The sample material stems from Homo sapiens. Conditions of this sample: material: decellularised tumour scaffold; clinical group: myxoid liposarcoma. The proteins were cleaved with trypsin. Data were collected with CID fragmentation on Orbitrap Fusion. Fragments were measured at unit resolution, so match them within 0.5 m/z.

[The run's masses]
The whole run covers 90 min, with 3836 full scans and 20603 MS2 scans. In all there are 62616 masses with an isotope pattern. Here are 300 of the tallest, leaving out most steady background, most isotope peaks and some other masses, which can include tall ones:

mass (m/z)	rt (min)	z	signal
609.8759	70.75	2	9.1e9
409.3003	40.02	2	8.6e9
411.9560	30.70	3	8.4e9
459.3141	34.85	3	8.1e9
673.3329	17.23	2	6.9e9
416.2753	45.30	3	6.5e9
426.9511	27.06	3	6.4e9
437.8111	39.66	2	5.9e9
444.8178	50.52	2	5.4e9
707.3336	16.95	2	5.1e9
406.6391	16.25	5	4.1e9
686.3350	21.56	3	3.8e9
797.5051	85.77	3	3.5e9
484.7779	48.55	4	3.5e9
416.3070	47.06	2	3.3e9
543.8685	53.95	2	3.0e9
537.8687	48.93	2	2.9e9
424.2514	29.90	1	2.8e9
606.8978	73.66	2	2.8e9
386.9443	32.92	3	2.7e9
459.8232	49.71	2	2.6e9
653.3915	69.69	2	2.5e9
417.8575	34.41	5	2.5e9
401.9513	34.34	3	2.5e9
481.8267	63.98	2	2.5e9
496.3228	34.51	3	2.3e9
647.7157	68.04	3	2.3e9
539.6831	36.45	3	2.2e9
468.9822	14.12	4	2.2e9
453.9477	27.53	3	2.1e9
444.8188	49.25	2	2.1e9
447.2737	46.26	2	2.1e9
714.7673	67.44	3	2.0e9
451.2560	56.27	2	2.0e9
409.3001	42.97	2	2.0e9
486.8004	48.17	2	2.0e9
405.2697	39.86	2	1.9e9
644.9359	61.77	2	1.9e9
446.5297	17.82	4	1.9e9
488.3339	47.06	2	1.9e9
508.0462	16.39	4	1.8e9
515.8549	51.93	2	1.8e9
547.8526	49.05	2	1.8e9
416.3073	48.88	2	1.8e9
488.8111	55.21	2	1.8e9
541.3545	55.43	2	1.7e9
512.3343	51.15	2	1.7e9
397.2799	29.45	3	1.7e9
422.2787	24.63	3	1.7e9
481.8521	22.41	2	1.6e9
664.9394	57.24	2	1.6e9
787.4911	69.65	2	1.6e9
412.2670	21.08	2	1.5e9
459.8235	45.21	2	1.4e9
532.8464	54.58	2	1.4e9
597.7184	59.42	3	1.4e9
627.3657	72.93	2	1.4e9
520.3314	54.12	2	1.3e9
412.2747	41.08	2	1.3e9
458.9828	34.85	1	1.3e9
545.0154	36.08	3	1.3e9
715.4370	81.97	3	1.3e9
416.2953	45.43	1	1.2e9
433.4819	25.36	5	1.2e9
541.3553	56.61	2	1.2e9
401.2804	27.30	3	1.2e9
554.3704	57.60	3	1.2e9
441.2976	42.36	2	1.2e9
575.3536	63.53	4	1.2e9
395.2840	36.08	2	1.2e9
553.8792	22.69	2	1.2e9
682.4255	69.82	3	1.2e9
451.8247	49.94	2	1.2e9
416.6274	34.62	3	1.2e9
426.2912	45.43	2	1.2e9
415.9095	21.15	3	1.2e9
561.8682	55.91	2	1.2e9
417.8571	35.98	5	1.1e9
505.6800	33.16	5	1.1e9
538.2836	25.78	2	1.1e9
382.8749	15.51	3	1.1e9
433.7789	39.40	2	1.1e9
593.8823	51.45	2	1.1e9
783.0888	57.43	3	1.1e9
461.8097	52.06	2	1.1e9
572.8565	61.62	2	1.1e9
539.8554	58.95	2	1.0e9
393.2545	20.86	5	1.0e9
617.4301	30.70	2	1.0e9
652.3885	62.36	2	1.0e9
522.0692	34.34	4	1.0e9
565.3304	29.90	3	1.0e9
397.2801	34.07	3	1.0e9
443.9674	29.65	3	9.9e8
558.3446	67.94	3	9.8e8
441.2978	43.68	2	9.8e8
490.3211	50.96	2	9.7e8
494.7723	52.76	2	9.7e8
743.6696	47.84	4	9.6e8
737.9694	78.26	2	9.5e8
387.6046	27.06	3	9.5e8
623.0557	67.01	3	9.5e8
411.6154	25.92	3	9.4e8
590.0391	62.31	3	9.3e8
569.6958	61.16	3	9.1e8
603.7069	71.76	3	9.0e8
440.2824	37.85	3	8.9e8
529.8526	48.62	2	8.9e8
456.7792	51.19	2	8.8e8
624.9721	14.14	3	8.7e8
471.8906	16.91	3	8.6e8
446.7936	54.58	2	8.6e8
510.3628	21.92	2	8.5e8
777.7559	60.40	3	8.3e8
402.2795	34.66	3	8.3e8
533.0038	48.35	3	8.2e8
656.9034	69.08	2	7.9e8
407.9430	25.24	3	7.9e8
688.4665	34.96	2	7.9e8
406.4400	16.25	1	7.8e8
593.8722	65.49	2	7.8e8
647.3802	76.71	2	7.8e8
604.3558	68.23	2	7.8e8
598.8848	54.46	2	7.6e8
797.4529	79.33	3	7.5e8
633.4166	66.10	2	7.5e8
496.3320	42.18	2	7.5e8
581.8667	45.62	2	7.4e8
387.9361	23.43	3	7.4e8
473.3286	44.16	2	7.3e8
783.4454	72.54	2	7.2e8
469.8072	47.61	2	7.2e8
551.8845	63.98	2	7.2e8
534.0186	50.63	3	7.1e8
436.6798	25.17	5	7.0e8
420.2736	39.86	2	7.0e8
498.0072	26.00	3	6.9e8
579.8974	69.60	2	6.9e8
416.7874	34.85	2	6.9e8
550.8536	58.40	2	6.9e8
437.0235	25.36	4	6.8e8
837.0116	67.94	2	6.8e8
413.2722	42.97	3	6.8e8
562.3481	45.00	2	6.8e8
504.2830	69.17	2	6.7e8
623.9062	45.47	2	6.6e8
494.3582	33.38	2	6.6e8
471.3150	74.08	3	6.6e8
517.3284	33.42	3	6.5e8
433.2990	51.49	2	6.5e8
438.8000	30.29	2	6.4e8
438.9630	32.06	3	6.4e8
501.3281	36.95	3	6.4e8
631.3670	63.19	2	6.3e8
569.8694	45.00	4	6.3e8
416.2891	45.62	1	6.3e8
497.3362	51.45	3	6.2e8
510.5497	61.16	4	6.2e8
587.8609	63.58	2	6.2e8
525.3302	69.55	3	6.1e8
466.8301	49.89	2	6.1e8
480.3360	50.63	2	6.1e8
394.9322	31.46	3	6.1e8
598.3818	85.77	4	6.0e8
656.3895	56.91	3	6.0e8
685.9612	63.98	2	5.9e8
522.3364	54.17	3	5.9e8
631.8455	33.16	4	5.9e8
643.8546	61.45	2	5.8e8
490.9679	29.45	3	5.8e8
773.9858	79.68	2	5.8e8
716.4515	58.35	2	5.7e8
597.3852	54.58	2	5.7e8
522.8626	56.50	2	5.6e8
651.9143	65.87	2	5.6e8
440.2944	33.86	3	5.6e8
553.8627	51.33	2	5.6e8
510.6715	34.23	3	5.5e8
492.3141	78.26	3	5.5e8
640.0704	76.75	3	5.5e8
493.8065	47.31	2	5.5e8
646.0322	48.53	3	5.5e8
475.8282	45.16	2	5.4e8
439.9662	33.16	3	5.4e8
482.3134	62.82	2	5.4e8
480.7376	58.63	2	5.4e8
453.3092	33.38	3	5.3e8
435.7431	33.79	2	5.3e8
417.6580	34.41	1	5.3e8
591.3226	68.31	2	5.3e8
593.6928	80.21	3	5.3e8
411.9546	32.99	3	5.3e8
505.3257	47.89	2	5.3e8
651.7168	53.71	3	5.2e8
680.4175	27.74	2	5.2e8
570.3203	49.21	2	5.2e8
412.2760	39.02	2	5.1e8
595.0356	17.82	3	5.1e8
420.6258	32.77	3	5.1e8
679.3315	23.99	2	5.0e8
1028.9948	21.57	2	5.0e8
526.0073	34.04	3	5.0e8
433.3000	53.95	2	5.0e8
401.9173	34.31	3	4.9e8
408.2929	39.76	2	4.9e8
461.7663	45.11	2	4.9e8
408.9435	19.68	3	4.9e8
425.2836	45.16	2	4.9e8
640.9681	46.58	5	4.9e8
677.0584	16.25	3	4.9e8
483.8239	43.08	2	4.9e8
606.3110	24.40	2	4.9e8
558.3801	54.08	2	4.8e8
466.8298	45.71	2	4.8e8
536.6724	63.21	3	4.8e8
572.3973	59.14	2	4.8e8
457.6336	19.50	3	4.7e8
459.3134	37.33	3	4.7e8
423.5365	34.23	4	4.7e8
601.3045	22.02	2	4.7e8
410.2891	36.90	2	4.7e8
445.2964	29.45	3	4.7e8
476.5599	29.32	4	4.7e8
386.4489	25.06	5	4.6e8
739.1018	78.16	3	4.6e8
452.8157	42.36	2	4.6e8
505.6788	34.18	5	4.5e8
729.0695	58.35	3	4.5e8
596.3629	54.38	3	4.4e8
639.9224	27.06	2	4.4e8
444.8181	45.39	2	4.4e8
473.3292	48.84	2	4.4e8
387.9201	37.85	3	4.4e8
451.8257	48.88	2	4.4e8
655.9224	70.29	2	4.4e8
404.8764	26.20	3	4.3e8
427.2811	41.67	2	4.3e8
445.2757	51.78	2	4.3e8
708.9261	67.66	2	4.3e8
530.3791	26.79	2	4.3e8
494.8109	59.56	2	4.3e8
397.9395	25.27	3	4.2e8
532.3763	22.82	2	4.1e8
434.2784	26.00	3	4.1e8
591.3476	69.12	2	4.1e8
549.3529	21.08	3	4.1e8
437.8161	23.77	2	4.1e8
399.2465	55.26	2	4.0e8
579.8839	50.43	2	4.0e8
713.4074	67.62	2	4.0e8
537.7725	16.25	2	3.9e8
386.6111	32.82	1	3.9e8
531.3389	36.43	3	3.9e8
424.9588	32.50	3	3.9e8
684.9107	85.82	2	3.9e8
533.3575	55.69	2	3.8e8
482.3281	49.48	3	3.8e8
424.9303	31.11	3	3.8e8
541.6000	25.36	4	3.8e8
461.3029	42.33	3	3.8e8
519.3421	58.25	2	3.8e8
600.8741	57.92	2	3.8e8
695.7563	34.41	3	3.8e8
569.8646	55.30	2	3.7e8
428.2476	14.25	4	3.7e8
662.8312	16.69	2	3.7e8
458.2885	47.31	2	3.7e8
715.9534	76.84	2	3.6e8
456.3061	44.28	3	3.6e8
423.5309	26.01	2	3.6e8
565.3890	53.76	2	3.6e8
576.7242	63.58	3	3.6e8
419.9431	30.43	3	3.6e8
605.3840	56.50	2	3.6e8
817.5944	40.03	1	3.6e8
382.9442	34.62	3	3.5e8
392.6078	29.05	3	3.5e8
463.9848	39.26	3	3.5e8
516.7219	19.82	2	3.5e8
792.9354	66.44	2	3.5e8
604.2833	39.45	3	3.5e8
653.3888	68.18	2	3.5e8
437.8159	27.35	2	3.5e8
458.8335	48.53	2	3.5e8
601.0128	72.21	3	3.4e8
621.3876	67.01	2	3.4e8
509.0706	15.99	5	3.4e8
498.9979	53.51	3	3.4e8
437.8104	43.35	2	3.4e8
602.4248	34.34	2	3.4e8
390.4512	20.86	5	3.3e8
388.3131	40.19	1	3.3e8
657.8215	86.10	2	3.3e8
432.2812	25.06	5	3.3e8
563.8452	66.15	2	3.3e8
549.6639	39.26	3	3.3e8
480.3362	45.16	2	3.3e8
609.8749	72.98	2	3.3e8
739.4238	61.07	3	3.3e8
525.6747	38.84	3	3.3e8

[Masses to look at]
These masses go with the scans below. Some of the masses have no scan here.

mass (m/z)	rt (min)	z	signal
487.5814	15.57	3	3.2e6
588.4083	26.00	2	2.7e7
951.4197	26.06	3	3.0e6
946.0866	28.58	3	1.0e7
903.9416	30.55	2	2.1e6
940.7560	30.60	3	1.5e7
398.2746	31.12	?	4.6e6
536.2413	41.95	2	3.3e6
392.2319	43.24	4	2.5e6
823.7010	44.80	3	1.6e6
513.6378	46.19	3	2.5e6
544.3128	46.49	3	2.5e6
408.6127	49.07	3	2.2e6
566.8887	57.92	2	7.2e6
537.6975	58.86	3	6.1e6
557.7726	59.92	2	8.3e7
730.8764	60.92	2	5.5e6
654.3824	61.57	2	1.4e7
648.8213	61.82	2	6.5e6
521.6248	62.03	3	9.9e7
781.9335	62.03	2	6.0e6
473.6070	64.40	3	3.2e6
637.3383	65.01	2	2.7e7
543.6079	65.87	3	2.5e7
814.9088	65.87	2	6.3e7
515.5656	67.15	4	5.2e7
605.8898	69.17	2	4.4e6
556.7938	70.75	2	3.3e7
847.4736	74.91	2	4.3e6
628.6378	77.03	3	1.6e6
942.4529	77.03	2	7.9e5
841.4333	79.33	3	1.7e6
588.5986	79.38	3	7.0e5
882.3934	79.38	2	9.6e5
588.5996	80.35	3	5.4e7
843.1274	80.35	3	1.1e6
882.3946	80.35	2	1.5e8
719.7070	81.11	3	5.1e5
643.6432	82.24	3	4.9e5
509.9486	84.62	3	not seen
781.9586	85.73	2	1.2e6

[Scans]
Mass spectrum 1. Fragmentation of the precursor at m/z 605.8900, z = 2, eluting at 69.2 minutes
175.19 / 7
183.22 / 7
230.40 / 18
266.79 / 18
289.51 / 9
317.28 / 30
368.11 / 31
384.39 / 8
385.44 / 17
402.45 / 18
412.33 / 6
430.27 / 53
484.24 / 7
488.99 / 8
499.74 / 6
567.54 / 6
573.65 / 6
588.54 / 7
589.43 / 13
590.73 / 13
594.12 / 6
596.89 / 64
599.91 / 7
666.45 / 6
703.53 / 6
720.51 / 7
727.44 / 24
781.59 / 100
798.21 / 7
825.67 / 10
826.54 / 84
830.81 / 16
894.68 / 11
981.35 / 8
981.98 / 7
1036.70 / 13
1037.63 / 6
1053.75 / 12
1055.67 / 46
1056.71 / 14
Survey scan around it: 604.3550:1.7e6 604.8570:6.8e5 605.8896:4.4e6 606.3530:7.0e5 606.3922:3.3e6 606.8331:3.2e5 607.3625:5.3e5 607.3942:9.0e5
First choice: (tmt)-SLPSLVPLR, very strong, 99%
Fragment assignments:
* 175.19 = y1
* 317.28 = b1
* 385.44 = y3
* 402.45 = a2
* 412.33 = b2-H2O
* 430.27 = b2
* 484.24 = y4
* 596.89 = prec-H2O²⁺
* 666.45 = y6-H2O
* 727.44 = b5
* 781.59 = y7
* 826.54 = b6
* 894.68 = y8
* 1036.70 = b8
* 1037.63 = b8+i

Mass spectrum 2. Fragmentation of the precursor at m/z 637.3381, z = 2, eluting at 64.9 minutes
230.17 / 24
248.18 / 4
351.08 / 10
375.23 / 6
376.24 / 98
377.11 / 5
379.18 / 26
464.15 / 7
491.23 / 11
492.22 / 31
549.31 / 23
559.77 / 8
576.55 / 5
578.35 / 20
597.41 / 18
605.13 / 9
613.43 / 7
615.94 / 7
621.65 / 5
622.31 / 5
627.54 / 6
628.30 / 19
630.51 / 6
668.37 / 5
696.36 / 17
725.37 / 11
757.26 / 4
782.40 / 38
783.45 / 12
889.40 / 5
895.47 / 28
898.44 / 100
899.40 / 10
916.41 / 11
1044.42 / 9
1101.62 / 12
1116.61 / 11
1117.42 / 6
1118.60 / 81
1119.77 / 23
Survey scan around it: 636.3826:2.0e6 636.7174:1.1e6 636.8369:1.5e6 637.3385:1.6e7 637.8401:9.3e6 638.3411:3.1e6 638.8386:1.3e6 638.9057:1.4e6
First choice: (tmt)-C(mmts)LGFSDK(tmt), very strong, 99%
Fragment assignments:
* 351.08 = a1
* 376.24 = y1
* 377.11 = y1+i
* 379.18 = b1
* 464.15 = a2
* 491.23 = y2
* 492.22 = b2
* 549.31 = b3
* 578.35 = y3
* 628.30 = prec-H2O²⁺
* 668.37 = a4
* 696.36 = b4
* 725.37 = y4
* 782.40 = y5
* 895.47 = y6
* 898.44 = b6
* 899.40 = b6+i

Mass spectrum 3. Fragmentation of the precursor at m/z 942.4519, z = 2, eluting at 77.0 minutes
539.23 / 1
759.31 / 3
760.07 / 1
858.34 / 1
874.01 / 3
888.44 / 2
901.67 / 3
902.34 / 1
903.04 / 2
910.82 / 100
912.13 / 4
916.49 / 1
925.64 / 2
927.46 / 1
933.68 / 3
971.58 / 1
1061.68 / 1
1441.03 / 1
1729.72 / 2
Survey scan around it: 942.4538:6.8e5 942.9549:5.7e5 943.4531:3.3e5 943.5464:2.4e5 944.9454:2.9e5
First choice: (tmt)-STAC(mmts)QM(ox)LVC(mmts)YAK(tmt), strong, 90%
Fragment assignments:
* 759.31 = y4
* 858.34 = y5
* 933.68 = prec-H2O²⁺

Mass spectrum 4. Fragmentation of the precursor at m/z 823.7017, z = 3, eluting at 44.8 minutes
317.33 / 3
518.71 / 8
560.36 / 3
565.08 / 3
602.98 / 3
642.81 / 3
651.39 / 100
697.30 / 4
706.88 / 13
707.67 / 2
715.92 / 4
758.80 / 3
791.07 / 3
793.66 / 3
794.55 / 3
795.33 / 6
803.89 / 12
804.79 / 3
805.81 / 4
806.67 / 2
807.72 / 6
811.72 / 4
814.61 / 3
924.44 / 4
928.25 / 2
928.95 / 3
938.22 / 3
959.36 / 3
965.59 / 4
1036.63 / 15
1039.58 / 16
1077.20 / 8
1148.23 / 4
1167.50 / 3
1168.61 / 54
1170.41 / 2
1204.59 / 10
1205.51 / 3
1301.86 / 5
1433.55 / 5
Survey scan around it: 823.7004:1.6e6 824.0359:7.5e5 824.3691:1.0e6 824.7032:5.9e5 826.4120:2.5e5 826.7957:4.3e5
First choice: (tmt)-DC(mmts)ATEEDEPPAPELHQDAAR, very strong, 99%
Fragment assignments:
* 518.71 = y9²⁺
* 560.36 = y5
* 602.98 = y11²⁺
* 651.39 = y12²⁺
* 697.30 = y6
* 706.88 = y13-H2O²⁺
* 715.92 = y13²⁺
* 795.33 = b5
* 924.44 = b6
* 1036.63 = y9
* 1039.58 = b7
* 1077.20 = b17²⁺
* 1148.23 = b19²⁺
* 1168.61 = b8
* 1204.59 = y11
* 1205.51 = y11+i
* 1301.86 = y12
* 1433.55 = b11

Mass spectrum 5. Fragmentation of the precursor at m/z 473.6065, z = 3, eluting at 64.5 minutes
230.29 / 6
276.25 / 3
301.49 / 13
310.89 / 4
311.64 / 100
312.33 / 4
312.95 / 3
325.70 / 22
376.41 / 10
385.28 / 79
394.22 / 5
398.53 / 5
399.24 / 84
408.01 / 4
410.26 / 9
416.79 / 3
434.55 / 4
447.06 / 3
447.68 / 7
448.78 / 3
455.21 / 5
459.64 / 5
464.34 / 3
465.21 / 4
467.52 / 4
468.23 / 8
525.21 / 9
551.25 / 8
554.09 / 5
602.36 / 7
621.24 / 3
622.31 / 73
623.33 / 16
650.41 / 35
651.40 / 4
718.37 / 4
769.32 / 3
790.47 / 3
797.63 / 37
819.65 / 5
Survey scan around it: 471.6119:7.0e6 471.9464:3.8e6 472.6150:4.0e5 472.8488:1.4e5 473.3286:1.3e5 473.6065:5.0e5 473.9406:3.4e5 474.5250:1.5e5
First choice: (tmt)-HIAVFPC(mmts)K(tmt), very strong, 99%
Fragment assignments:
* 311.64 = y3²⁺
* 325.70 = b4²⁺
* 376.41 = y1
* 385.28 = y4²⁺
* 399.24 = b5²⁺
* 525.21 = y2
* 551.25 = b3
* 622.31 = y3
* 623.33 = y3+i
* 650.41 = b4
* 651.40 = b4+i
* 769.32 = y4
* 797.63 = b5

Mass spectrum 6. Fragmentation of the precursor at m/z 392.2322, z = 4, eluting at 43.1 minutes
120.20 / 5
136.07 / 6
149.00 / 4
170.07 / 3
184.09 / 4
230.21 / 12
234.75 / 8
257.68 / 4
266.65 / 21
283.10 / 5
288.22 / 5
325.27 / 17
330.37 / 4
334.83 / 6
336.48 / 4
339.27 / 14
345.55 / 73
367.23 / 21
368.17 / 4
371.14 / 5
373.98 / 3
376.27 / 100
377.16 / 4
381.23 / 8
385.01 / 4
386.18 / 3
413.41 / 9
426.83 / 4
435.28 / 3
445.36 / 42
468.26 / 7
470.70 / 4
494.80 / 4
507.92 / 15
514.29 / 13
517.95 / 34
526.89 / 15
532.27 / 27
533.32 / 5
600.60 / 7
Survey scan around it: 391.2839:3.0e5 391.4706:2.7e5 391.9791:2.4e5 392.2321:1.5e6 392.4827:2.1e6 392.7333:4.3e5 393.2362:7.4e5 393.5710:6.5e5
First choice: (tmt)-HFYK(tmt)PM(ox)LR, very strong, 99%
Fragment assignments:
* 120.20 = Imm-F
* 136.07 = Imm-Y
* 266.65 = y4²⁺
* 288.22 = y2
* 339.27 = a1 or b3²⁺
* 345.55 = b4³⁺
* 367.23 = b1
* 368.17 = b1+i
* 435.28 = y3
* 445.36 = y5²⁺
* 514.29 = b2
* 517.95 = b4²⁺
* 526.89 = y6²⁺
* 532.27 = y4
* 533.32 = y4+i

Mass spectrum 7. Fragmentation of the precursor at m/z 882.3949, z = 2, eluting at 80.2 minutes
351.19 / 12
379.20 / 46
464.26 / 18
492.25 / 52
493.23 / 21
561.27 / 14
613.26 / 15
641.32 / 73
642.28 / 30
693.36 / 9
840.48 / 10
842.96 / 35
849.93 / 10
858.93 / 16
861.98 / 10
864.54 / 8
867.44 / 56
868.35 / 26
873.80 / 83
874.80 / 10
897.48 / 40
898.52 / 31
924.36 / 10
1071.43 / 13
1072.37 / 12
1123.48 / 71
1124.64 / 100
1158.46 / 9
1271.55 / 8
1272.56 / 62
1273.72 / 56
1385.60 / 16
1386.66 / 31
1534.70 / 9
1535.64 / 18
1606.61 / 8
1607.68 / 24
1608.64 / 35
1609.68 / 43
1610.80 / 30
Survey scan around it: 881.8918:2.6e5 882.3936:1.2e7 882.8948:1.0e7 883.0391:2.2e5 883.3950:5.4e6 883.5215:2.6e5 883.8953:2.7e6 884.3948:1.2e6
First choice: (tmt)-C(mmts)LC(mmts)PEGFSLSSSGR, very strong, 99%
Fragment assignments:
* 351.19 = a1
* 379.20 = b1
* 464.26 = a2
* 492.25 = b2
* 493.23 = y5
* 613.26 = a3
* 641.32 = b3
* 642.28 = b3+i
* 693.36 = y7
* 840.48 = y8
* 867.44 = b5
* 868.35 = b5+i
* 873.80 = prec-H2O²⁺
* 897.48 = y9
* 924.36 = b6
* 1071.43 = b7
* 1123.48 = y11
* 1158.46 = b8
* 1271.55 = b9
* 1272.56 = y12
* 1273.72 = y12+i
* 1385.60 = y13

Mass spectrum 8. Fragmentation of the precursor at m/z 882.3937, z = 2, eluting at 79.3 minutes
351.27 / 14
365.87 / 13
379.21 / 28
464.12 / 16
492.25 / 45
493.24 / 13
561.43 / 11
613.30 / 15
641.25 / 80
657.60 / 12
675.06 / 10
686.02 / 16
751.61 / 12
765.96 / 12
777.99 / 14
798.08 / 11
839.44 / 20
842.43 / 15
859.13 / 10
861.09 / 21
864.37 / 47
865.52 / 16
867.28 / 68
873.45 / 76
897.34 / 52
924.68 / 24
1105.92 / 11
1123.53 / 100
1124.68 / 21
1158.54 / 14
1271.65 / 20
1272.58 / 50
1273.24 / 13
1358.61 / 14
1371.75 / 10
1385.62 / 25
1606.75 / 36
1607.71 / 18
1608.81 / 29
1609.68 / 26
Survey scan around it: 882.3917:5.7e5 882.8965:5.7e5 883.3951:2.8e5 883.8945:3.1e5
The same precursor as scan 7. The peaks in common include scan 7's b5, b8, b9, y5, y9, y11, y12 and y13.
First choice: (tmt)-C(mmts)LC(mmts)PEGFSLSSSGR, very strong, 99%
Fragment assignments:
* 351.27 = a1
* 379.21 = b1
* 464.12 = a2
* 492.25 = b2
* 493.24 = y5
* 613.30 = a3
* 641.25 = b3
* 839.44 = a5
* 867.28 = b5
* 873.45 = prec-H2O²⁺
* 897.34 = y9
* 1123.53 = y11
* 1124.68 = y11+i
* 1158.54 = b8
* 1271.65 = b9
* 1272.58 = y12
* 1358.61 = b10
* 1385.62 = y13

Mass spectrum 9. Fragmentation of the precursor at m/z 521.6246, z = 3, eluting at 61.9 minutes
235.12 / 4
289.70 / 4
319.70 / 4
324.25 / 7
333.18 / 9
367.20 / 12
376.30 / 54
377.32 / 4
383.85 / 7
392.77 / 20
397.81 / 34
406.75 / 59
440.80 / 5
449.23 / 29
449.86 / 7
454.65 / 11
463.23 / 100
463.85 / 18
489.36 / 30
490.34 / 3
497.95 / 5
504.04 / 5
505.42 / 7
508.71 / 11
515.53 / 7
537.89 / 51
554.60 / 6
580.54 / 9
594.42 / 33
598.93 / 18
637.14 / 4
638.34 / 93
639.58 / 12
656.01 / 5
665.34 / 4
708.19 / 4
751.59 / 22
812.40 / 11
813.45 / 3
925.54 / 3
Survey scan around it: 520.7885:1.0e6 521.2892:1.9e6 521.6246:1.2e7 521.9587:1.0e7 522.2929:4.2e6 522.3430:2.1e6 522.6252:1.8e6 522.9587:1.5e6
First choice: (tmt)-HPNSFIC(mmts)LK(tmt), very strong, 99%
Fragment assignments:
* 289.70 = b3²⁺
* 319.70 = y3²⁺
* 324.25 = b4-H2O²⁺
* 333.18 = b4²⁺
* 367.20 = b1
* 376.30 = y1
* 377.32 = y1+i
* 397.81 = b5-H2O²⁺
* 406.75 = b5²⁺
* 449.86 = y5²⁺
* 454.65 = b6-H2O²⁺ or b6-NH3²⁺
* 463.23 = b6²⁺
* 489.36 = y2
* 490.34 = y2+i
* 537.89 = b7²⁺
* 594.42 = b8²⁺
* 598.93 = y8²⁺
* 638.34 = y3
* 665.34 = b4
* 751.59 = y4
* 812.40 = b5
* 813.45 = b5+i
* 925.54 = b6

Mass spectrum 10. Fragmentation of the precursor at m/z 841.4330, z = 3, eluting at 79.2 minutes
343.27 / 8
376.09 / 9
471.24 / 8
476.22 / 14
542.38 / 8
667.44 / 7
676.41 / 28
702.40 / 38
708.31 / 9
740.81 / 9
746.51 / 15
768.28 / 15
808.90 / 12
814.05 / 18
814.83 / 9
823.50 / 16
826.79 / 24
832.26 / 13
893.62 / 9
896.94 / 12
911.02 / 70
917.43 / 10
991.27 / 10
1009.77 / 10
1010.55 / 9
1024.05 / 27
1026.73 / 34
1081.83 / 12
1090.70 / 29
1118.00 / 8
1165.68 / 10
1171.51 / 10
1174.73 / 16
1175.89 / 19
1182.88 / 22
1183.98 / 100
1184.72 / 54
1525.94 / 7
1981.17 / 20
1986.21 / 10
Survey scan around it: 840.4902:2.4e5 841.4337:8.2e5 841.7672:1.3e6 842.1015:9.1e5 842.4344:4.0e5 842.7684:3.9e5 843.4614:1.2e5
First choice: (tmt)-LQAFGFC(mmts)EYK(tmt)EPESTLR, very strong, 99%
Fragment assignments:
* 343.27 = b1
* 471.24 = b2
* 476.22 = y4
* 542.38 = b3
* 667.44 = y9-H2O²⁺
* 676.41 = y9²⁺
* 702.40 = y6
* 740.81 = y10²⁺
* 746.51 = b5
* 893.62 = b6
* 911.02 = b11²⁺
* 917.43 = y13²⁺
* 991.27 = y14²⁺
* 1024.05 = b13²⁺
* 1026.73 = y15²⁺
* 1081.83 = y16-H2O²⁺
* 1090.70 = y16²⁺
* 1118.00 = b15²⁺
* 1165.68 = b16-H2O²⁺
* 1171.51 = b8
* 1174.73 = b16²⁺
* 1981.17 = y14

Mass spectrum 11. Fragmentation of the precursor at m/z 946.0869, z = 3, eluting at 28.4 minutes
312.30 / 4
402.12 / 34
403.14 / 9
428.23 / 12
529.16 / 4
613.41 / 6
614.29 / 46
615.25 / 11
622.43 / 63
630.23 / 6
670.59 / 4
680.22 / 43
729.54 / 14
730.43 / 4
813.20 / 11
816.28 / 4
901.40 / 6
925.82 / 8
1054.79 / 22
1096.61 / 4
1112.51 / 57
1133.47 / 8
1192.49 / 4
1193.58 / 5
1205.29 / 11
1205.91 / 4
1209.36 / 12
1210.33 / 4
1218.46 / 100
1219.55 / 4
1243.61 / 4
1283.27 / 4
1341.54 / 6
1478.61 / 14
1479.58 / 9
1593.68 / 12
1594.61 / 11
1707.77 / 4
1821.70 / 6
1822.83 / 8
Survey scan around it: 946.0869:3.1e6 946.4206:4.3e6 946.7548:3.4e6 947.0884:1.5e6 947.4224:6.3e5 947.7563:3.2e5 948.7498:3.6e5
First choice: (tmt)-GDP(ox)GPSGP(ox)P(ox)GPP(ox)GDDGERGDDGEVGPR, weak, 50%; else (tmt)-GDP(ox)GP(ox)SGPP(ox)GPP(ox)GDDGERGDDGEVGPR, very weak, 5%; else (tmt)-GDP(ox)GPSGPP(ox)GP(ox)P(ox)GDDGERGDDGEVGPR, very weak, 5%
Same sequence; the site is what is uncertain.
Fragment assignments under the best match:
* 402.12 = b2
* 403.14 = b2+i
* 428.23 = y4
* 529.16 = y10²⁺
* 614.29 = y6
* 615.25 = y6+i
* 622.43 = y12²⁺
* 680.22 = y13²⁺
* 813.20 = y16-H2O²⁺ or b7
* 901.40 = y9
* 1054.79 = b20²⁺
* 1096.61 = b10
* 1133.47 = y23²⁺
* 1193.58 = b11
* 1205.29 = b23²⁺
* 1209.36 = y25-H2O²⁺ or y25-NH3²⁺
* 1218.46 = y25²⁺
* 1243.61 = y12
* 1283.27 = b25²⁺
* 1341.54 = y13-NH3
* 1478.61 = b14
* 1479.58 = b14+i
* 1593.68 = b15
* 1594.61 = b15+i

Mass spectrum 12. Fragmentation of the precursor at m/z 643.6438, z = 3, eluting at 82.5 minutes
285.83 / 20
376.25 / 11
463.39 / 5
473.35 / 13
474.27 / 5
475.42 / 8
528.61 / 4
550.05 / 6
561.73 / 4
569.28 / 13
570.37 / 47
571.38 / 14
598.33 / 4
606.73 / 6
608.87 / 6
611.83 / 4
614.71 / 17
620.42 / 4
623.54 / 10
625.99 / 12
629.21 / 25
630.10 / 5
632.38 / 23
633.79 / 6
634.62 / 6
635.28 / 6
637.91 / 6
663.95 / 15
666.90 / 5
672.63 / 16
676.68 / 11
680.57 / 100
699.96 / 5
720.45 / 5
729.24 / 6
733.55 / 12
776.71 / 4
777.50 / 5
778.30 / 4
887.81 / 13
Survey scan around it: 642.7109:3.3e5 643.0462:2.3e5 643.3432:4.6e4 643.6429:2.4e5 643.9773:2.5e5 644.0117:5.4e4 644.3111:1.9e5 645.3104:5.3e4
First choice: (tmt)-TPSC(mmts)GDIC(mmts)NFPPK(tmt), strong, 90%
Fragment assignments:
* 285.83 = y3²⁺
* 376.25 = y1
* 473.35 = y2
* 474.27 = y2+i
* 475.42 = b7²⁺
* 570.37 = y3
* 571.38 = y3+i
* 606.73 = b9²⁺
* 680.57 = b10²⁺
* 777.50 = b12²⁺

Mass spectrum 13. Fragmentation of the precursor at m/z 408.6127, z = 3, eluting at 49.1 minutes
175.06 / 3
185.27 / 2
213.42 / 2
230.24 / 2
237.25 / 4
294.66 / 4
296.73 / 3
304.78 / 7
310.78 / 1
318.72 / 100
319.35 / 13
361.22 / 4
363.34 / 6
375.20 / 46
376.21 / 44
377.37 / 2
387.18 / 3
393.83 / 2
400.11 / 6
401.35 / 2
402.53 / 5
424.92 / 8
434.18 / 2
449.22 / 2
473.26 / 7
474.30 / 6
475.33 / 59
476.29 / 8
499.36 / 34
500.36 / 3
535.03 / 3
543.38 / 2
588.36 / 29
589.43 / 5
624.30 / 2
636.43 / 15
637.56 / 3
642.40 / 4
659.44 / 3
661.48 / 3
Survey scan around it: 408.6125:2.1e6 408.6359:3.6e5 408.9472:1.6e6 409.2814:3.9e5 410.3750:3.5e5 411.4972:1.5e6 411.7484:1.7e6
First choice: (tmt)-VAVHLVK(tmt), very strong, 99%
Fragment assignments:
* 294.66 = y3²⁺
* 318.72 = b4²⁺
* 363.34 = y4²⁺
* 375.20 = b5²⁺
* 376.21 = y1
* 377.37 = y1+i
* 424.92 = b6²⁺
* 475.33 = y2
* 476.29 = y2+i
* 499.36 = b3
* 500.36 = b3+i
* 588.36 = y3
* 589.43 = y3+i
* 636.43 = b4
* 637.56 = b4+i

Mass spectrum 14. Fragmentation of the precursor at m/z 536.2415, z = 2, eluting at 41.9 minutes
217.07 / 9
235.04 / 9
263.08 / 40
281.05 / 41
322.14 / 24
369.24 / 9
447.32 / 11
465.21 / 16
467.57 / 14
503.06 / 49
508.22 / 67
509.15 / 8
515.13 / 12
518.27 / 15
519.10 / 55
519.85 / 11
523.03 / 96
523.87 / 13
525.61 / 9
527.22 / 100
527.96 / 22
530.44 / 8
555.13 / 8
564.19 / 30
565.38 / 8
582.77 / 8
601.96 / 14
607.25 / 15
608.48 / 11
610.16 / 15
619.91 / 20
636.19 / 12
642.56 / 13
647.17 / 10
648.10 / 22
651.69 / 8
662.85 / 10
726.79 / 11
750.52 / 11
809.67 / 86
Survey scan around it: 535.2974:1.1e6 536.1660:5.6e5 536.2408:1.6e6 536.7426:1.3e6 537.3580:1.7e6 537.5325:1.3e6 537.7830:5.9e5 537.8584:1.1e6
First choice: none found

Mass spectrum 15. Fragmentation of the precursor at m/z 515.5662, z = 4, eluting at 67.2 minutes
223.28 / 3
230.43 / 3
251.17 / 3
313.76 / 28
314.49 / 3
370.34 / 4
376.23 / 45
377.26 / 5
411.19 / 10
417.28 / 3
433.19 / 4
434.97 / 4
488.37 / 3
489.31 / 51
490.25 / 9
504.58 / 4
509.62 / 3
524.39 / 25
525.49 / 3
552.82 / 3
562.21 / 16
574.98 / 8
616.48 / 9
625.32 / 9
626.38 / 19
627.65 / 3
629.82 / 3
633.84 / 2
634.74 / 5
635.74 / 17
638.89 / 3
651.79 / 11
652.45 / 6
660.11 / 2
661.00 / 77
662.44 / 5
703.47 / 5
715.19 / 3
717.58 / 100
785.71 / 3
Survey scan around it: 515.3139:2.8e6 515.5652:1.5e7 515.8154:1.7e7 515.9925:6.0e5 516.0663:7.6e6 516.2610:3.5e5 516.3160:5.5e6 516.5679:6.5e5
First choice: (tmt)-C(mmts)K(tmt)ELGITALHIK(tmt), very strong, 99%
Fragment assignments:
* 313.76 = y3²⁺
* 376.23 = y1
* 377.26 = y1+i
* 489.31 = y2
* 490.25 = y2+i
* 524.39 = b10³⁺
* 562.21 = b11³⁺
* 574.98 = b6²⁺
* 616.48 = b7-H2O²⁺
* 625.32 = b7²⁺
* 626.38 = y3
* 651.79 = b8-H2O²⁺
* 661.00 = b8²⁺
* 662.44 = y10²⁺
* 717.58 = b9²⁺

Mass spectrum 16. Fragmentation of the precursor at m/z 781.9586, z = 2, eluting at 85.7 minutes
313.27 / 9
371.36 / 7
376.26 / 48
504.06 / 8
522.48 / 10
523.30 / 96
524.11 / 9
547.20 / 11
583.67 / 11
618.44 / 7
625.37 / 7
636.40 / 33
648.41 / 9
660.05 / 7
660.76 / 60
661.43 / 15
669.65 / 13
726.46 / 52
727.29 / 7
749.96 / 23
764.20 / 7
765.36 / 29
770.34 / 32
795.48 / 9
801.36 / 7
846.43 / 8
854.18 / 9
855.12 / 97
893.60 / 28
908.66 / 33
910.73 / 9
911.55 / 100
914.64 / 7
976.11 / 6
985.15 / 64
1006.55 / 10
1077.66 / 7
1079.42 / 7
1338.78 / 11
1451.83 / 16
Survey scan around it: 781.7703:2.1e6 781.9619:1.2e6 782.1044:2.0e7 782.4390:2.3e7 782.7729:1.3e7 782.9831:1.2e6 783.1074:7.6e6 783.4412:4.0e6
First choice: none found

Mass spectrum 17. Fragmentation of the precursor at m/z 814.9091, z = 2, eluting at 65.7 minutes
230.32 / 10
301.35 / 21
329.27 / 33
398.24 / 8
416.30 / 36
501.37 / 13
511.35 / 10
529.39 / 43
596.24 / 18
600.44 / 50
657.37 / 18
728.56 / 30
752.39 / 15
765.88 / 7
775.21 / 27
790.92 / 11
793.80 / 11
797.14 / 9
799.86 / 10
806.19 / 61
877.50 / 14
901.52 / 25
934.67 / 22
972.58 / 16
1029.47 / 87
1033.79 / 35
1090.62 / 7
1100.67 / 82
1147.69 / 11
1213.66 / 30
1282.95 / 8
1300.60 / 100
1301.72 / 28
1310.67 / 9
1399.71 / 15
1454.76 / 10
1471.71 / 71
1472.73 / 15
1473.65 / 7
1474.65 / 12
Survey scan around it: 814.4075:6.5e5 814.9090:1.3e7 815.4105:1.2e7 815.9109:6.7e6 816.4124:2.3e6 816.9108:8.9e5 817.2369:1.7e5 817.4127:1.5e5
First choice: (tmt)-VSLAGAC(mmts)GVGGYGSR, very strong, 99%
Fragment assignments:
* 301.35 = a1
* 329.27 = b1
* 398.24 = b2-H2O
* 416.30 = b2
* 501.37 = a3
* 511.35 = b3-H2O
* 529.39 = b3
* 596.24 = y6
* 600.44 = b4
* 657.37 = b5
* 728.56 = b6
* 752.39 = y8
* 806.19 = prec-H2O²⁺
* 877.50 = b7
* 901.52 = y9
* 934.67 = b8
* 972.58 = y10
* 1029.47 = y11
* 1033.79 = b9
* 1090.62 = b10
* 1100.67 = y12
* 1147.69 = b11
* 1213.66 = y13
* 1300.60 = y14
* 1301.72 = y14+i
* 1310.67 = b12
* 1454.76 = b14

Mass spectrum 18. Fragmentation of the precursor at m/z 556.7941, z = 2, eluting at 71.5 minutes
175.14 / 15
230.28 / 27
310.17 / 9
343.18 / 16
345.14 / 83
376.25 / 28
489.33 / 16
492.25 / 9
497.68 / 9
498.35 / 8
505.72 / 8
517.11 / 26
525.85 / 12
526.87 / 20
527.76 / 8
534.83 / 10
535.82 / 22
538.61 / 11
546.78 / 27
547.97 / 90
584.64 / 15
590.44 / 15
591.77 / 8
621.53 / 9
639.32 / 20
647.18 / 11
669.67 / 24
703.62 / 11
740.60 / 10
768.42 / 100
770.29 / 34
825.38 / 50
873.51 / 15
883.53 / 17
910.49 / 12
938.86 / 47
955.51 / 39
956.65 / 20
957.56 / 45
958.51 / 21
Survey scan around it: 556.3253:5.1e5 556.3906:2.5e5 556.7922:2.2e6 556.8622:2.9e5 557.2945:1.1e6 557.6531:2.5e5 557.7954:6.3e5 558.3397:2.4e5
First choice: (tmt)-LC(mmts)FEGLR, very strong, 98%
Fragment assignments:
* 175.14 = y1
* 343.18 = b1
* 345.14 = y3
* 492.25 = b2
* 547.97 = prec-H2O²⁺
* 639.32 = b3
* 768.42 = b4
* 770.29 = y6
* 825.38 = b5
* 910.49 = a6

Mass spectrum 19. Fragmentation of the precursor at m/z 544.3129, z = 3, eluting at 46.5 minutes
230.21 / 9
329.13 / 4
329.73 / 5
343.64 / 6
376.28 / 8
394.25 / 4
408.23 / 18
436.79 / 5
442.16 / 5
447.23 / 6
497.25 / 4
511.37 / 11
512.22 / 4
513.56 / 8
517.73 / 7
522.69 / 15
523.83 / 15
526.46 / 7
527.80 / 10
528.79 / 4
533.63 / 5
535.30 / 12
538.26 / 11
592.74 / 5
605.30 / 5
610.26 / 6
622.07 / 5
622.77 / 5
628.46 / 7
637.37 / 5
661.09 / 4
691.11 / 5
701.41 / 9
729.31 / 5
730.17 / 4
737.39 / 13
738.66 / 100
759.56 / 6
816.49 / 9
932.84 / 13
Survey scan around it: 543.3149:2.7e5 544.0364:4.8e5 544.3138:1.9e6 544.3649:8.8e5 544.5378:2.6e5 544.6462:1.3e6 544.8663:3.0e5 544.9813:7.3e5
First choice: (tmt)-K(tmt)VEGC(mmts)YAK(tmt), very strong, 99%
Fragment assignments:
* 376.28 = y1
* 408.23 = b3²⁺
* 436.79 = b4²⁺
* 447.23 = y2
* 511.37 = b5²⁺
* 522.69 = y7²⁺
* 592.74 = b6²⁺
* 610.26 = y3
* 628.46 = b7²⁺
* 759.56 = y4
* 816.49 = y5

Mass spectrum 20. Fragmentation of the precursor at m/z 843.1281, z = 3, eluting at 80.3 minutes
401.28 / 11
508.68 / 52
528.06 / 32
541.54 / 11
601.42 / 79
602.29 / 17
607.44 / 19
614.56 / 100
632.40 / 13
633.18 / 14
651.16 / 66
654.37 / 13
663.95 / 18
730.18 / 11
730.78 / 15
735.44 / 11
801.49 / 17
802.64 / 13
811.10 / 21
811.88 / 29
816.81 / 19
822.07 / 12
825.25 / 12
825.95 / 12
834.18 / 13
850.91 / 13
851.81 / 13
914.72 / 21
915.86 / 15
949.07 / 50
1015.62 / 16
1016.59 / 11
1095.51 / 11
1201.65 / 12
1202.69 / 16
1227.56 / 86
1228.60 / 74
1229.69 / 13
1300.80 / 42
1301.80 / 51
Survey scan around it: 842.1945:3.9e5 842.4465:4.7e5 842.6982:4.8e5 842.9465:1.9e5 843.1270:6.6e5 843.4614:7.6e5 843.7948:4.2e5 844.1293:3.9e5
First choice: (tmt)-IVVLM(ox)LTGEVPEQQLEEAQR, strong, 90%
Fragment assignments:
* 401.28 = b5²⁺
* 541.54 = b3
* 601.42 = b9²⁺
* 614.56 = y10²⁺
* 632.40 = y5
* 651.16 = b10²⁺
* 654.37 = b4
* 663.95 = y11²⁺
* 801.49 = b5
* 914.72 = b6
* 915.86 = b6+i
* 1015.62 = b7
* 1016.59 = b7+i
* 1201.65 = b9
* 1227.56 = y10
* 1228.60 = y10+i
* 1300.80 = b10

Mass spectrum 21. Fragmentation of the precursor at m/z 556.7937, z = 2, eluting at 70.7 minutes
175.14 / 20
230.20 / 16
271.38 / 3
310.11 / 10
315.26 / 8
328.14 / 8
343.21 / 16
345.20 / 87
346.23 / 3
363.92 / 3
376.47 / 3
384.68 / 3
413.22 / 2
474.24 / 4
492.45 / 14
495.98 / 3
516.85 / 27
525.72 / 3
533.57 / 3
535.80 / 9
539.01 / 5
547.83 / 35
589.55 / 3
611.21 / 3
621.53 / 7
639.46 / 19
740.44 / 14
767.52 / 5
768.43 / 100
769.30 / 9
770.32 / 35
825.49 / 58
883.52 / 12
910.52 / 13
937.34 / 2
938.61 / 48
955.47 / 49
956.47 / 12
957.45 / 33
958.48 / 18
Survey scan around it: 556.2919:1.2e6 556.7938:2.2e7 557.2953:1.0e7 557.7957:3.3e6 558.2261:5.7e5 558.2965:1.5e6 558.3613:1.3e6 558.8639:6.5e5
The same precursor as scan 18. The peaks in common include that scan's b1, b2, b3, b4, b5, y1, y3 and y6.
First choice: (tmt)-LC(mmts)FEGLR, very strong, 99%
Fragment assignments:
* 175.14 = y1
* 271.38 = y2-NH3
* 315.26 = a1
* 328.14 = y3-NH3
* 343.21 = b1
* 345.20 = y3
* 492.45 = b2
* 547.83 = prec-H2O²⁺
* 611.21 = a3
* 639.46 = b3
* 740.44 = a4
* 768.43 = b4
* 769.30 = b4+i
* 770.32 = y6
* 825.49 = b5
* 910.52 = a6
* 938.61 = b6

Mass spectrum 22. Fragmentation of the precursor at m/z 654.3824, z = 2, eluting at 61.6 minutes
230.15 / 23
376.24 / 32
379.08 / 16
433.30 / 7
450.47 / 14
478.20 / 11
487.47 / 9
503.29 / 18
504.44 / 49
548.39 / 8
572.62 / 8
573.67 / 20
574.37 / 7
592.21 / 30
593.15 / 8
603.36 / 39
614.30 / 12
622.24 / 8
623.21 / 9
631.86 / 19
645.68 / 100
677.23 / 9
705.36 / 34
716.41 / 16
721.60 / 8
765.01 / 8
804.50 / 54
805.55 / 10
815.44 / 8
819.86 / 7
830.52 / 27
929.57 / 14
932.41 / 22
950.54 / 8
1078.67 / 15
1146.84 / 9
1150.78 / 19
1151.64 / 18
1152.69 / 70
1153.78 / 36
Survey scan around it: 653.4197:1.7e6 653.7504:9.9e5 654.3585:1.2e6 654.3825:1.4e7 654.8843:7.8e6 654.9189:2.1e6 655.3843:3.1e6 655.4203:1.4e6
First choice: (tmt)-C(mmts)VNLVQK(tmt), very strong, 99%
Fragment assignments:
* 376.24 = y1
* 379.08 = b1
* 478.20 = b2
* 504.44 = y2
* 574.37 = b3-H2O
* 592.21 = b3
* 593.15 = b3+i
* 603.36 = y3
* 645.68 = prec-H2O²⁺
* 705.36 = b4
* 716.41 = y4
* 804.50 = b5
* 805.55 = b5+i
* 830.52 = y5
* 929.57 = y6
* 932.41 = b6

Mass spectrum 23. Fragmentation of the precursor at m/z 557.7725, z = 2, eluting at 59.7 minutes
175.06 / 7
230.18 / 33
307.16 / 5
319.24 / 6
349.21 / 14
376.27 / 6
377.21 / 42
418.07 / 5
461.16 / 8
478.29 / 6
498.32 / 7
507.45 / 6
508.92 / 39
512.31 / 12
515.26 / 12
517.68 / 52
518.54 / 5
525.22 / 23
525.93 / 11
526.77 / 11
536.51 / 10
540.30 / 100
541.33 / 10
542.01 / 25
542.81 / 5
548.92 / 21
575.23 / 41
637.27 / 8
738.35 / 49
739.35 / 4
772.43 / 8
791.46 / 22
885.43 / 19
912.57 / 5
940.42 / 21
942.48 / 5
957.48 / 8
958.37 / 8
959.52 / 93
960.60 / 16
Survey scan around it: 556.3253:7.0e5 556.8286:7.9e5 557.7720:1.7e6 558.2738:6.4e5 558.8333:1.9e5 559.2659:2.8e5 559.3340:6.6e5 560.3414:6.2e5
First choice: (tmt)-FYPPGC(mmts)R, very strong, 99%
Fragment assignments:
* 175.06 = y1
* 307.16 = y2-NH3
* 349.21 = a1
* 377.21 = b1
* 461.16 = y4-NH3
* 478.29 = y4
* 512.31 = a2
* 540.30 = b2
* 541.33 = b2+i
* 548.92 = prec-H2O²⁺
* 575.23 = y5
* 637.27 = b3
* 738.35 = y6
* 739.35 = y6+i
* 791.46 = b5
* 940.42 = b6

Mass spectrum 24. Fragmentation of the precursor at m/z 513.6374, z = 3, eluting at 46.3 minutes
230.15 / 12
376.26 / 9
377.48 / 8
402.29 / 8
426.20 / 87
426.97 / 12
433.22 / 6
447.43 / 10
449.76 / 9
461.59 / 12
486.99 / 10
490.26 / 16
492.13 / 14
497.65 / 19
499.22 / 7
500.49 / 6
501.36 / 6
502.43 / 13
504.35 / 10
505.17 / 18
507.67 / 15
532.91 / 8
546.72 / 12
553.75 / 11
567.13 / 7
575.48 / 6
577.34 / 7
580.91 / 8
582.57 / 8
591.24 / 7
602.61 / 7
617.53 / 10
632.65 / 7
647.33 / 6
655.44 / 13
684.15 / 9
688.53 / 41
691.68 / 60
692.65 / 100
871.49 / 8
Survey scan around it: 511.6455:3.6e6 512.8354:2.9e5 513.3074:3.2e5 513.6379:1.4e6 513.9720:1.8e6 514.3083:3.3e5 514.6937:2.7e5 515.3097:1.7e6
First choice: (tmt)-C(mmts)K(tmt)DAGLAK(tmt), very strong, 99%
Fragment assignments:
* 376.26 = y1
* 402.29 = y6²⁺
* 426.20 = b3²⁺
* 447.43 = y2
* 490.26 = b5²⁺
* 507.67 = prec-H2O³⁺
* 546.72 = b6²⁺
* 580.91 = y7²⁺
* 582.57 = b7²⁺
* 617.53 = y4
* 688.53 = y5

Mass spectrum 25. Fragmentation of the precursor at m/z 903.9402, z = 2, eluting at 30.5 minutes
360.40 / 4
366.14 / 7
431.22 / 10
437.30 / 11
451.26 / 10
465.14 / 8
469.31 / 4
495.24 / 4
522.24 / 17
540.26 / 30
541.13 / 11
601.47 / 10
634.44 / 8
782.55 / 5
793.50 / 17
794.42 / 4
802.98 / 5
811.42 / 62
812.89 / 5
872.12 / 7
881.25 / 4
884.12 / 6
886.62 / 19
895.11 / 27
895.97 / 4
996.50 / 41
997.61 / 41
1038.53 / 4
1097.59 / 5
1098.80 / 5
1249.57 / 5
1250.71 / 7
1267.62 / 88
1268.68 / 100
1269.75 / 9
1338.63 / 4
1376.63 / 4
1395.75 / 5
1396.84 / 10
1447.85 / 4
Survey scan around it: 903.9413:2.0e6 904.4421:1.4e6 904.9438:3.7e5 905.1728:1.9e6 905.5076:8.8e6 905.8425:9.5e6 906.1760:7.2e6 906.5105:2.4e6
First choice: none found

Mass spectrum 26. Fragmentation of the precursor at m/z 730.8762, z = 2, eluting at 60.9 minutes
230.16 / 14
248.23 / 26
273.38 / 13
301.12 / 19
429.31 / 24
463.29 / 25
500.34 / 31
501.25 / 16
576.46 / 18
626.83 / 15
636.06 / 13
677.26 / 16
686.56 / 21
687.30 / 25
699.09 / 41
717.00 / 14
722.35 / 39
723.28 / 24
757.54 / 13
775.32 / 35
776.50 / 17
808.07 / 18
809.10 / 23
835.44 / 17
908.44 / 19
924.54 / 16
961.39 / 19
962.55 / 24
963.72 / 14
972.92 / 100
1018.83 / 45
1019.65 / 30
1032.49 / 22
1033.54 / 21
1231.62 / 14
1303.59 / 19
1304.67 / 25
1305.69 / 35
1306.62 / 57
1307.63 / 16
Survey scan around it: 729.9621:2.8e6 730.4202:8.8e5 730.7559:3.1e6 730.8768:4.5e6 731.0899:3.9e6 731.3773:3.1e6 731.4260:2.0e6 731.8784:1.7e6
First choice: (tmt)-AQAWC(mmts)YSK(tmt), very strong, 99%
Fragment assignments:
* 301.12 = b1
* 429.31 = b2
* 463.29 = y2
* 500.34 = b3
* 722.35 = prec-H2O²⁺
* 775.32 = y4
* 776.50 = y4+i
* 835.44 = b5
* 961.39 = y5
* 1032.49 = y6

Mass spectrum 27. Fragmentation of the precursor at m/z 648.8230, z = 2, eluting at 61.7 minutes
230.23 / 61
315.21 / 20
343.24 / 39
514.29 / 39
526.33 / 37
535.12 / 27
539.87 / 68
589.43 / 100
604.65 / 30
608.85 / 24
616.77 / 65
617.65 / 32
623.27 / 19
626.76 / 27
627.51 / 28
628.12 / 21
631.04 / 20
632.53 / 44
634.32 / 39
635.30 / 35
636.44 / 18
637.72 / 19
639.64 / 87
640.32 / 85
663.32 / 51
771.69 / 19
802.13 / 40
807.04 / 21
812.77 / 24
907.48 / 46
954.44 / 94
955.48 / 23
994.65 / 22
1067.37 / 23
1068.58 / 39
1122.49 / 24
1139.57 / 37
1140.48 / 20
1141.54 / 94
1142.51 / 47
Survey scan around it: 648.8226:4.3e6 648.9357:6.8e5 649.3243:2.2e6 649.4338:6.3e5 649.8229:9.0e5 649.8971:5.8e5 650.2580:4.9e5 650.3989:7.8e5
First choice: (tmt)-IGNC(mmts)PFSQR, very strong, 99%
Fragment assignments:
* 315.21 = a1
* 343.24 = b1
* 514.29 = b3
* 634.32 = y5
* 639.64 = prec-H2O²⁺
* 663.32 = b4
* 907.48 = b6
* 954.44 = y8
* 955.48 = y8+i
* 1122.49 = b8

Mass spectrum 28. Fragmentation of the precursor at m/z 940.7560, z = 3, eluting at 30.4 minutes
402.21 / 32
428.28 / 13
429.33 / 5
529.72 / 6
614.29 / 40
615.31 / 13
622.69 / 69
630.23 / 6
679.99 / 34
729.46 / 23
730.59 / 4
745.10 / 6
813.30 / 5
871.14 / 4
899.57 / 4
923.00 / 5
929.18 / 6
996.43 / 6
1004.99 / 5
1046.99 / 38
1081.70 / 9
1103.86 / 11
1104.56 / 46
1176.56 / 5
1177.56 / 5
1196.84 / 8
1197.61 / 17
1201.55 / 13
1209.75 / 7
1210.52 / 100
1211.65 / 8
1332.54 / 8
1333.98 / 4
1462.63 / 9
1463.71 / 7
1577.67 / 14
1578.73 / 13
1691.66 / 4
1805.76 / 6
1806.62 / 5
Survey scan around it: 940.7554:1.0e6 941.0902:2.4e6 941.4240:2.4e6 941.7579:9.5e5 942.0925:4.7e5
First choice: (tmt)-GDP(ox)GPSGPP(ox)GPP(ox)GDDGERGDDGEVGPR, very weak, 30%
Fragment assignments:
* 402.21 = b2
* 428.28 = y4
* 429.33 = y4+i
* 529.72 = y10²⁺
* 614.29 = y6
* 615.31 = y6+i
* 622.69 = y12²⁺
* 679.99 = y13²⁺
* 729.46 = y7
* 730.59 = y7+i
* 871.14 = y17²⁺
* 899.57 = y18²⁺
* 1103.86 = b21²⁺
* 1177.56 = b11
* 1210.52 = y25²⁺
* 1462.63 = b14
* 1463.71 = b14+i
* 1577.67 = b15
* 1578.73 = b15+i

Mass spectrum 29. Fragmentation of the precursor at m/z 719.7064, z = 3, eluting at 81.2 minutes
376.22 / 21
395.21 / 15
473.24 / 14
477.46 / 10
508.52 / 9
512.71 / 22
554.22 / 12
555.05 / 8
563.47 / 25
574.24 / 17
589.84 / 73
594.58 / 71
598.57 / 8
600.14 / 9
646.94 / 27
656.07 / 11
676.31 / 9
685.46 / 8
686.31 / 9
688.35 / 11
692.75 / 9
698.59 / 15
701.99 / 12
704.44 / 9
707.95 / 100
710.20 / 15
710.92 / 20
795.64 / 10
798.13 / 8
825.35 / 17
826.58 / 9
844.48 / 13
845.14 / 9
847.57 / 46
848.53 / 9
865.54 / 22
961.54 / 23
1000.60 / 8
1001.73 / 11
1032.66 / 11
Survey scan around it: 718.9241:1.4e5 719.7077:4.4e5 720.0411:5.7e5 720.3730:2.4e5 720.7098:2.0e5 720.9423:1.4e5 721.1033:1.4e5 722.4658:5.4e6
First choice: (tmt)-VVFTC(mmts)QATANPEILGYR, very strong, 99%
Fragment assignments:
* 395.21 = y3
* 563.47 = b8²⁺
* 589.84 = b9-H2O²⁺
* 646.94 = b10-H2O²⁺
* 656.07 = b10²⁺
* 676.31 = b4
* 704.44 = b11²⁺
* 825.35 = b5 or b13²⁺
* 847.57 = y7
* 848.53 = y7+i
* 865.54 = y15²⁺
* 961.54 = y8
* 1032.66 = y9

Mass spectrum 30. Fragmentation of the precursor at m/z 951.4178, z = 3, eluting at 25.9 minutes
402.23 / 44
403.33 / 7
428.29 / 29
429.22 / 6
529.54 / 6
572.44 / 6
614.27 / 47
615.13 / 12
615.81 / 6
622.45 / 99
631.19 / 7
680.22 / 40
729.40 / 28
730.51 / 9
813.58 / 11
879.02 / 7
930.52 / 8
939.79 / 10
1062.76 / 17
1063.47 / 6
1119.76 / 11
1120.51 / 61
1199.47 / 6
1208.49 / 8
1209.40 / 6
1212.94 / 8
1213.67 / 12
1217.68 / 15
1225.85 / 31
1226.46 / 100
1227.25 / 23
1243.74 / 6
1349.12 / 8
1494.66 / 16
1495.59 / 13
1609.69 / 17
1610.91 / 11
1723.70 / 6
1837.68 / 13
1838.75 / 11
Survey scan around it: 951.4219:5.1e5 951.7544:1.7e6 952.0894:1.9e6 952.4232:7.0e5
First choice: (tmt)-GDP(ox)GPSGP(ox)P(ox)GP(ox)P(ox)GDDGERGDDGEVGPR, very weak, 30%; else (tmt)-GDP(ox)GP(ox)SGPP(ox)GP(ox)P(ox)GDDGERGDDGEVGPR, very weak, 5%
Same sequence; the site is what is uncertain.
Fragment assignments under the best match:
* 402.23 = b2
* 403.33 = b2+i
* 428.29 = y4
* 429.22 = y4+i
* 529.54 = y10²⁺
* 572.44 = b4
* 614.27 = y6
* 615.13 = y6+i
* 622.45 = y12²⁺
* 680.22 = y13²⁺
* 729.40 = y7
* 730.51 = y7+i
* 813.58 = y16-H2O²⁺ or b7
* 879.02 = y17²⁺
* 1062.76 = b20²⁺
* 1119.76 = b21²⁺
* 1212.94 = b23²⁺
* 1226.46 = y25²⁺
* 1243.74 = y12
* 1494.66 = b14
* 1495.59 = b14+i
* 1609.69 = b15

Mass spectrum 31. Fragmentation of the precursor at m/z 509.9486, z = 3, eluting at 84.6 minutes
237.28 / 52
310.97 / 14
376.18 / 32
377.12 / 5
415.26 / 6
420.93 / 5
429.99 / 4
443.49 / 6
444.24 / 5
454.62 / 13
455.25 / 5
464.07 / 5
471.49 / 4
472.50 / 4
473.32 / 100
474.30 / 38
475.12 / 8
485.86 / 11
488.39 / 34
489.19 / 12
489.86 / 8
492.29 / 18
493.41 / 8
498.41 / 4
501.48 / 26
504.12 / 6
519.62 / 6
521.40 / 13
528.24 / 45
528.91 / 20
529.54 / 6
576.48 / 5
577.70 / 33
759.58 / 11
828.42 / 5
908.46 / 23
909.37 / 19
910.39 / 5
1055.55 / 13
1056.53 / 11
First choice: (tmt)-SLLTDC(mmts)FPK(tmt), very strong, 99%
Fragment assignments:
* 237.28 = y2²⁺
* 310.97 = y3²⁺
* 376.18 = y1
* 377.12 = y1+i
* 454.62 = b6²⁺
* 473.32 = y2
* 474.30 = y2+i
* 504.12 = prec-H2O³⁺
* 528.24 = b7²⁺
* 759.58 = b5
* 908.46 = b6
* 1055.55 = b7

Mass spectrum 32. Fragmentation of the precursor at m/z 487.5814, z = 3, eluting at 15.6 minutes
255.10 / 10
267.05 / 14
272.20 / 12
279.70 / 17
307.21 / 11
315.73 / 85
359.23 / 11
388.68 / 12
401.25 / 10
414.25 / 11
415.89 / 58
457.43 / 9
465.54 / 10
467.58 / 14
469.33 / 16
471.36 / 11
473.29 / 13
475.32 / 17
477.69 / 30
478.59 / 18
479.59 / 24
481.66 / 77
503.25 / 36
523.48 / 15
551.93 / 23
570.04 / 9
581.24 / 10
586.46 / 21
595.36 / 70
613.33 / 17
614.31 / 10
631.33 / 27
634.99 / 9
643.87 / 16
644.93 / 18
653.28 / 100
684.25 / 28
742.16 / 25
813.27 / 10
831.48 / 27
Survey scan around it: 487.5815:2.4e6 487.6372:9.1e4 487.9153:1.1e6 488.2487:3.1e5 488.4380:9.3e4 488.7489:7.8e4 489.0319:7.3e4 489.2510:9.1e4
First choice: (tmt)-ERDAEQSGSPR, very strong, 99%
Fragment assignments:
* 255.10 = y2-NH3
* 272.20 = y2
* 315.73 = b3²⁺
* 359.23 = y3 or b1
* 415.89 = b5²⁺
* 481.66 = prec-H2O³⁺
* 503.25 = y5
* 523.48 = b7²⁺
* 551.93 = y10²⁺ or b8²⁺
* 586.46 = b9-H2O²⁺
* 595.36 = b9²⁺
* 613.33 = b3-NH3 or y6-H2O
* 631.33 = y6
* 634.99 = b10-H2O²⁺
* 643.87 = b10²⁺
* 831.48 = y8

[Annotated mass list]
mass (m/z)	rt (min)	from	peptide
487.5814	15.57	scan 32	(tmt)-ERDAEQSGSPR
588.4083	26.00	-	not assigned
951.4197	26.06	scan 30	(tmt)-GDP(ox)GPSGP(ox)P(ox)GP(ox)P(ox)GDDGERGDDGEVGPR (only a guess)
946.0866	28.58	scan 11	(tmt)-GDP(ox)GPSGP(ox)P(ox)GPP(ox)GDDGERGDDGEVGPR (uncertain)
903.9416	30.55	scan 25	not assigned
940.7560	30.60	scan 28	(tmt)-GDP(ox)GPSGPP(ox)GPP(ox)GDDGERGDDGEVGPR (only a guess)
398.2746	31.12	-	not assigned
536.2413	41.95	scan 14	not assigned
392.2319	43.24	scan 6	(tmt)-HFYK(tmt)PM(ox)LR
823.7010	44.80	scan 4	(tmt)-DC(mmts)ATEEDEPPAPELHQDAAR
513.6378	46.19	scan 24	(tmt)-C(mmts)K(tmt)DAGLAK(tmt)
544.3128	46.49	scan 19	(tmt)-K(tmt)VEGC(mmts)YAK(tmt)
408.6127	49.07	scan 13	(tmt)-VAVHLVK(tmt)
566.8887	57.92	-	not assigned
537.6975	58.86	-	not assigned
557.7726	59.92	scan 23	(tmt)-FYPPGC(mmts)R
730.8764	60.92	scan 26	(tmt)-AQAWC(mmts)YSK(tmt)
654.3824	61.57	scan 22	(tmt)-C(mmts)VNLVQK(tmt)
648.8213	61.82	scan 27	(tmt)-IGNC(mmts)PFSQR
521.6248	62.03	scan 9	(tmt)-HPNSFIC(mmts)LK(tmt)
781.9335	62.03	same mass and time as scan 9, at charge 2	(tmt)-HPNSFIC(mmts)LK(tmt)
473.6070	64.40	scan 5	(tmt)-HIAVFPC(mmts)K(tmt)
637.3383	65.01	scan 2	(tmt)-C(mmts)LGFSDK(tmt)
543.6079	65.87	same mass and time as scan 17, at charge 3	(tmt)-VSLAGAC(mmts)GVGGYGSR
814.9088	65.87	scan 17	(tmt)-VSLAGAC(mmts)GVGGYGSR
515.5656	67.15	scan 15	(tmt)-C(mmts)K(tmt)ELGITALHIK(tmt)
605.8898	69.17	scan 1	(tmt)-SLPSLVPLR
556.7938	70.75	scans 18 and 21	(tmt)-LC(mmts)FEGLR
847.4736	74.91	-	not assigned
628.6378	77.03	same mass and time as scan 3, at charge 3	(tmt)-STAC(mmts)QM(ox)LVC(mmts)YAK(tmt)
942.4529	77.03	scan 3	(tmt)-STAC(mmts)QM(ox)LVC(mmts)YAK(tmt)
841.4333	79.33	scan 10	(tmt)-LQAFGFC(mmts)EYK(tmt)EPESTLR
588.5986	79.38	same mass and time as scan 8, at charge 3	(tmt)-C(mmts)LC(mmts)PEGFSLSSSGR
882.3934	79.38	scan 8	(tmt)-C(mmts)LC(mmts)PEGFSLSSSGR
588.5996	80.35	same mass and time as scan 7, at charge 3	(tmt)-C(mmts)LC(mmts)PEGFSLSSSGR
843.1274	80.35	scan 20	(tmt)-IVVLM(ox)LTGEVPEQQLEEAQR
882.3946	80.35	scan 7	(tmt)-C(mmts)LC(mmts)PEGFSLSSSGR
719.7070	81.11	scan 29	(tmt)-VVFTC(mmts)QATANPEILGYR
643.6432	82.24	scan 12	(tmt)-TPSC(mmts)GDIC(mmts)NFPPK(tmt)
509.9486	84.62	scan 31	(tmt)-SLLTDC(mmts)FPK(tmt)
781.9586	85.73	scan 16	not assigned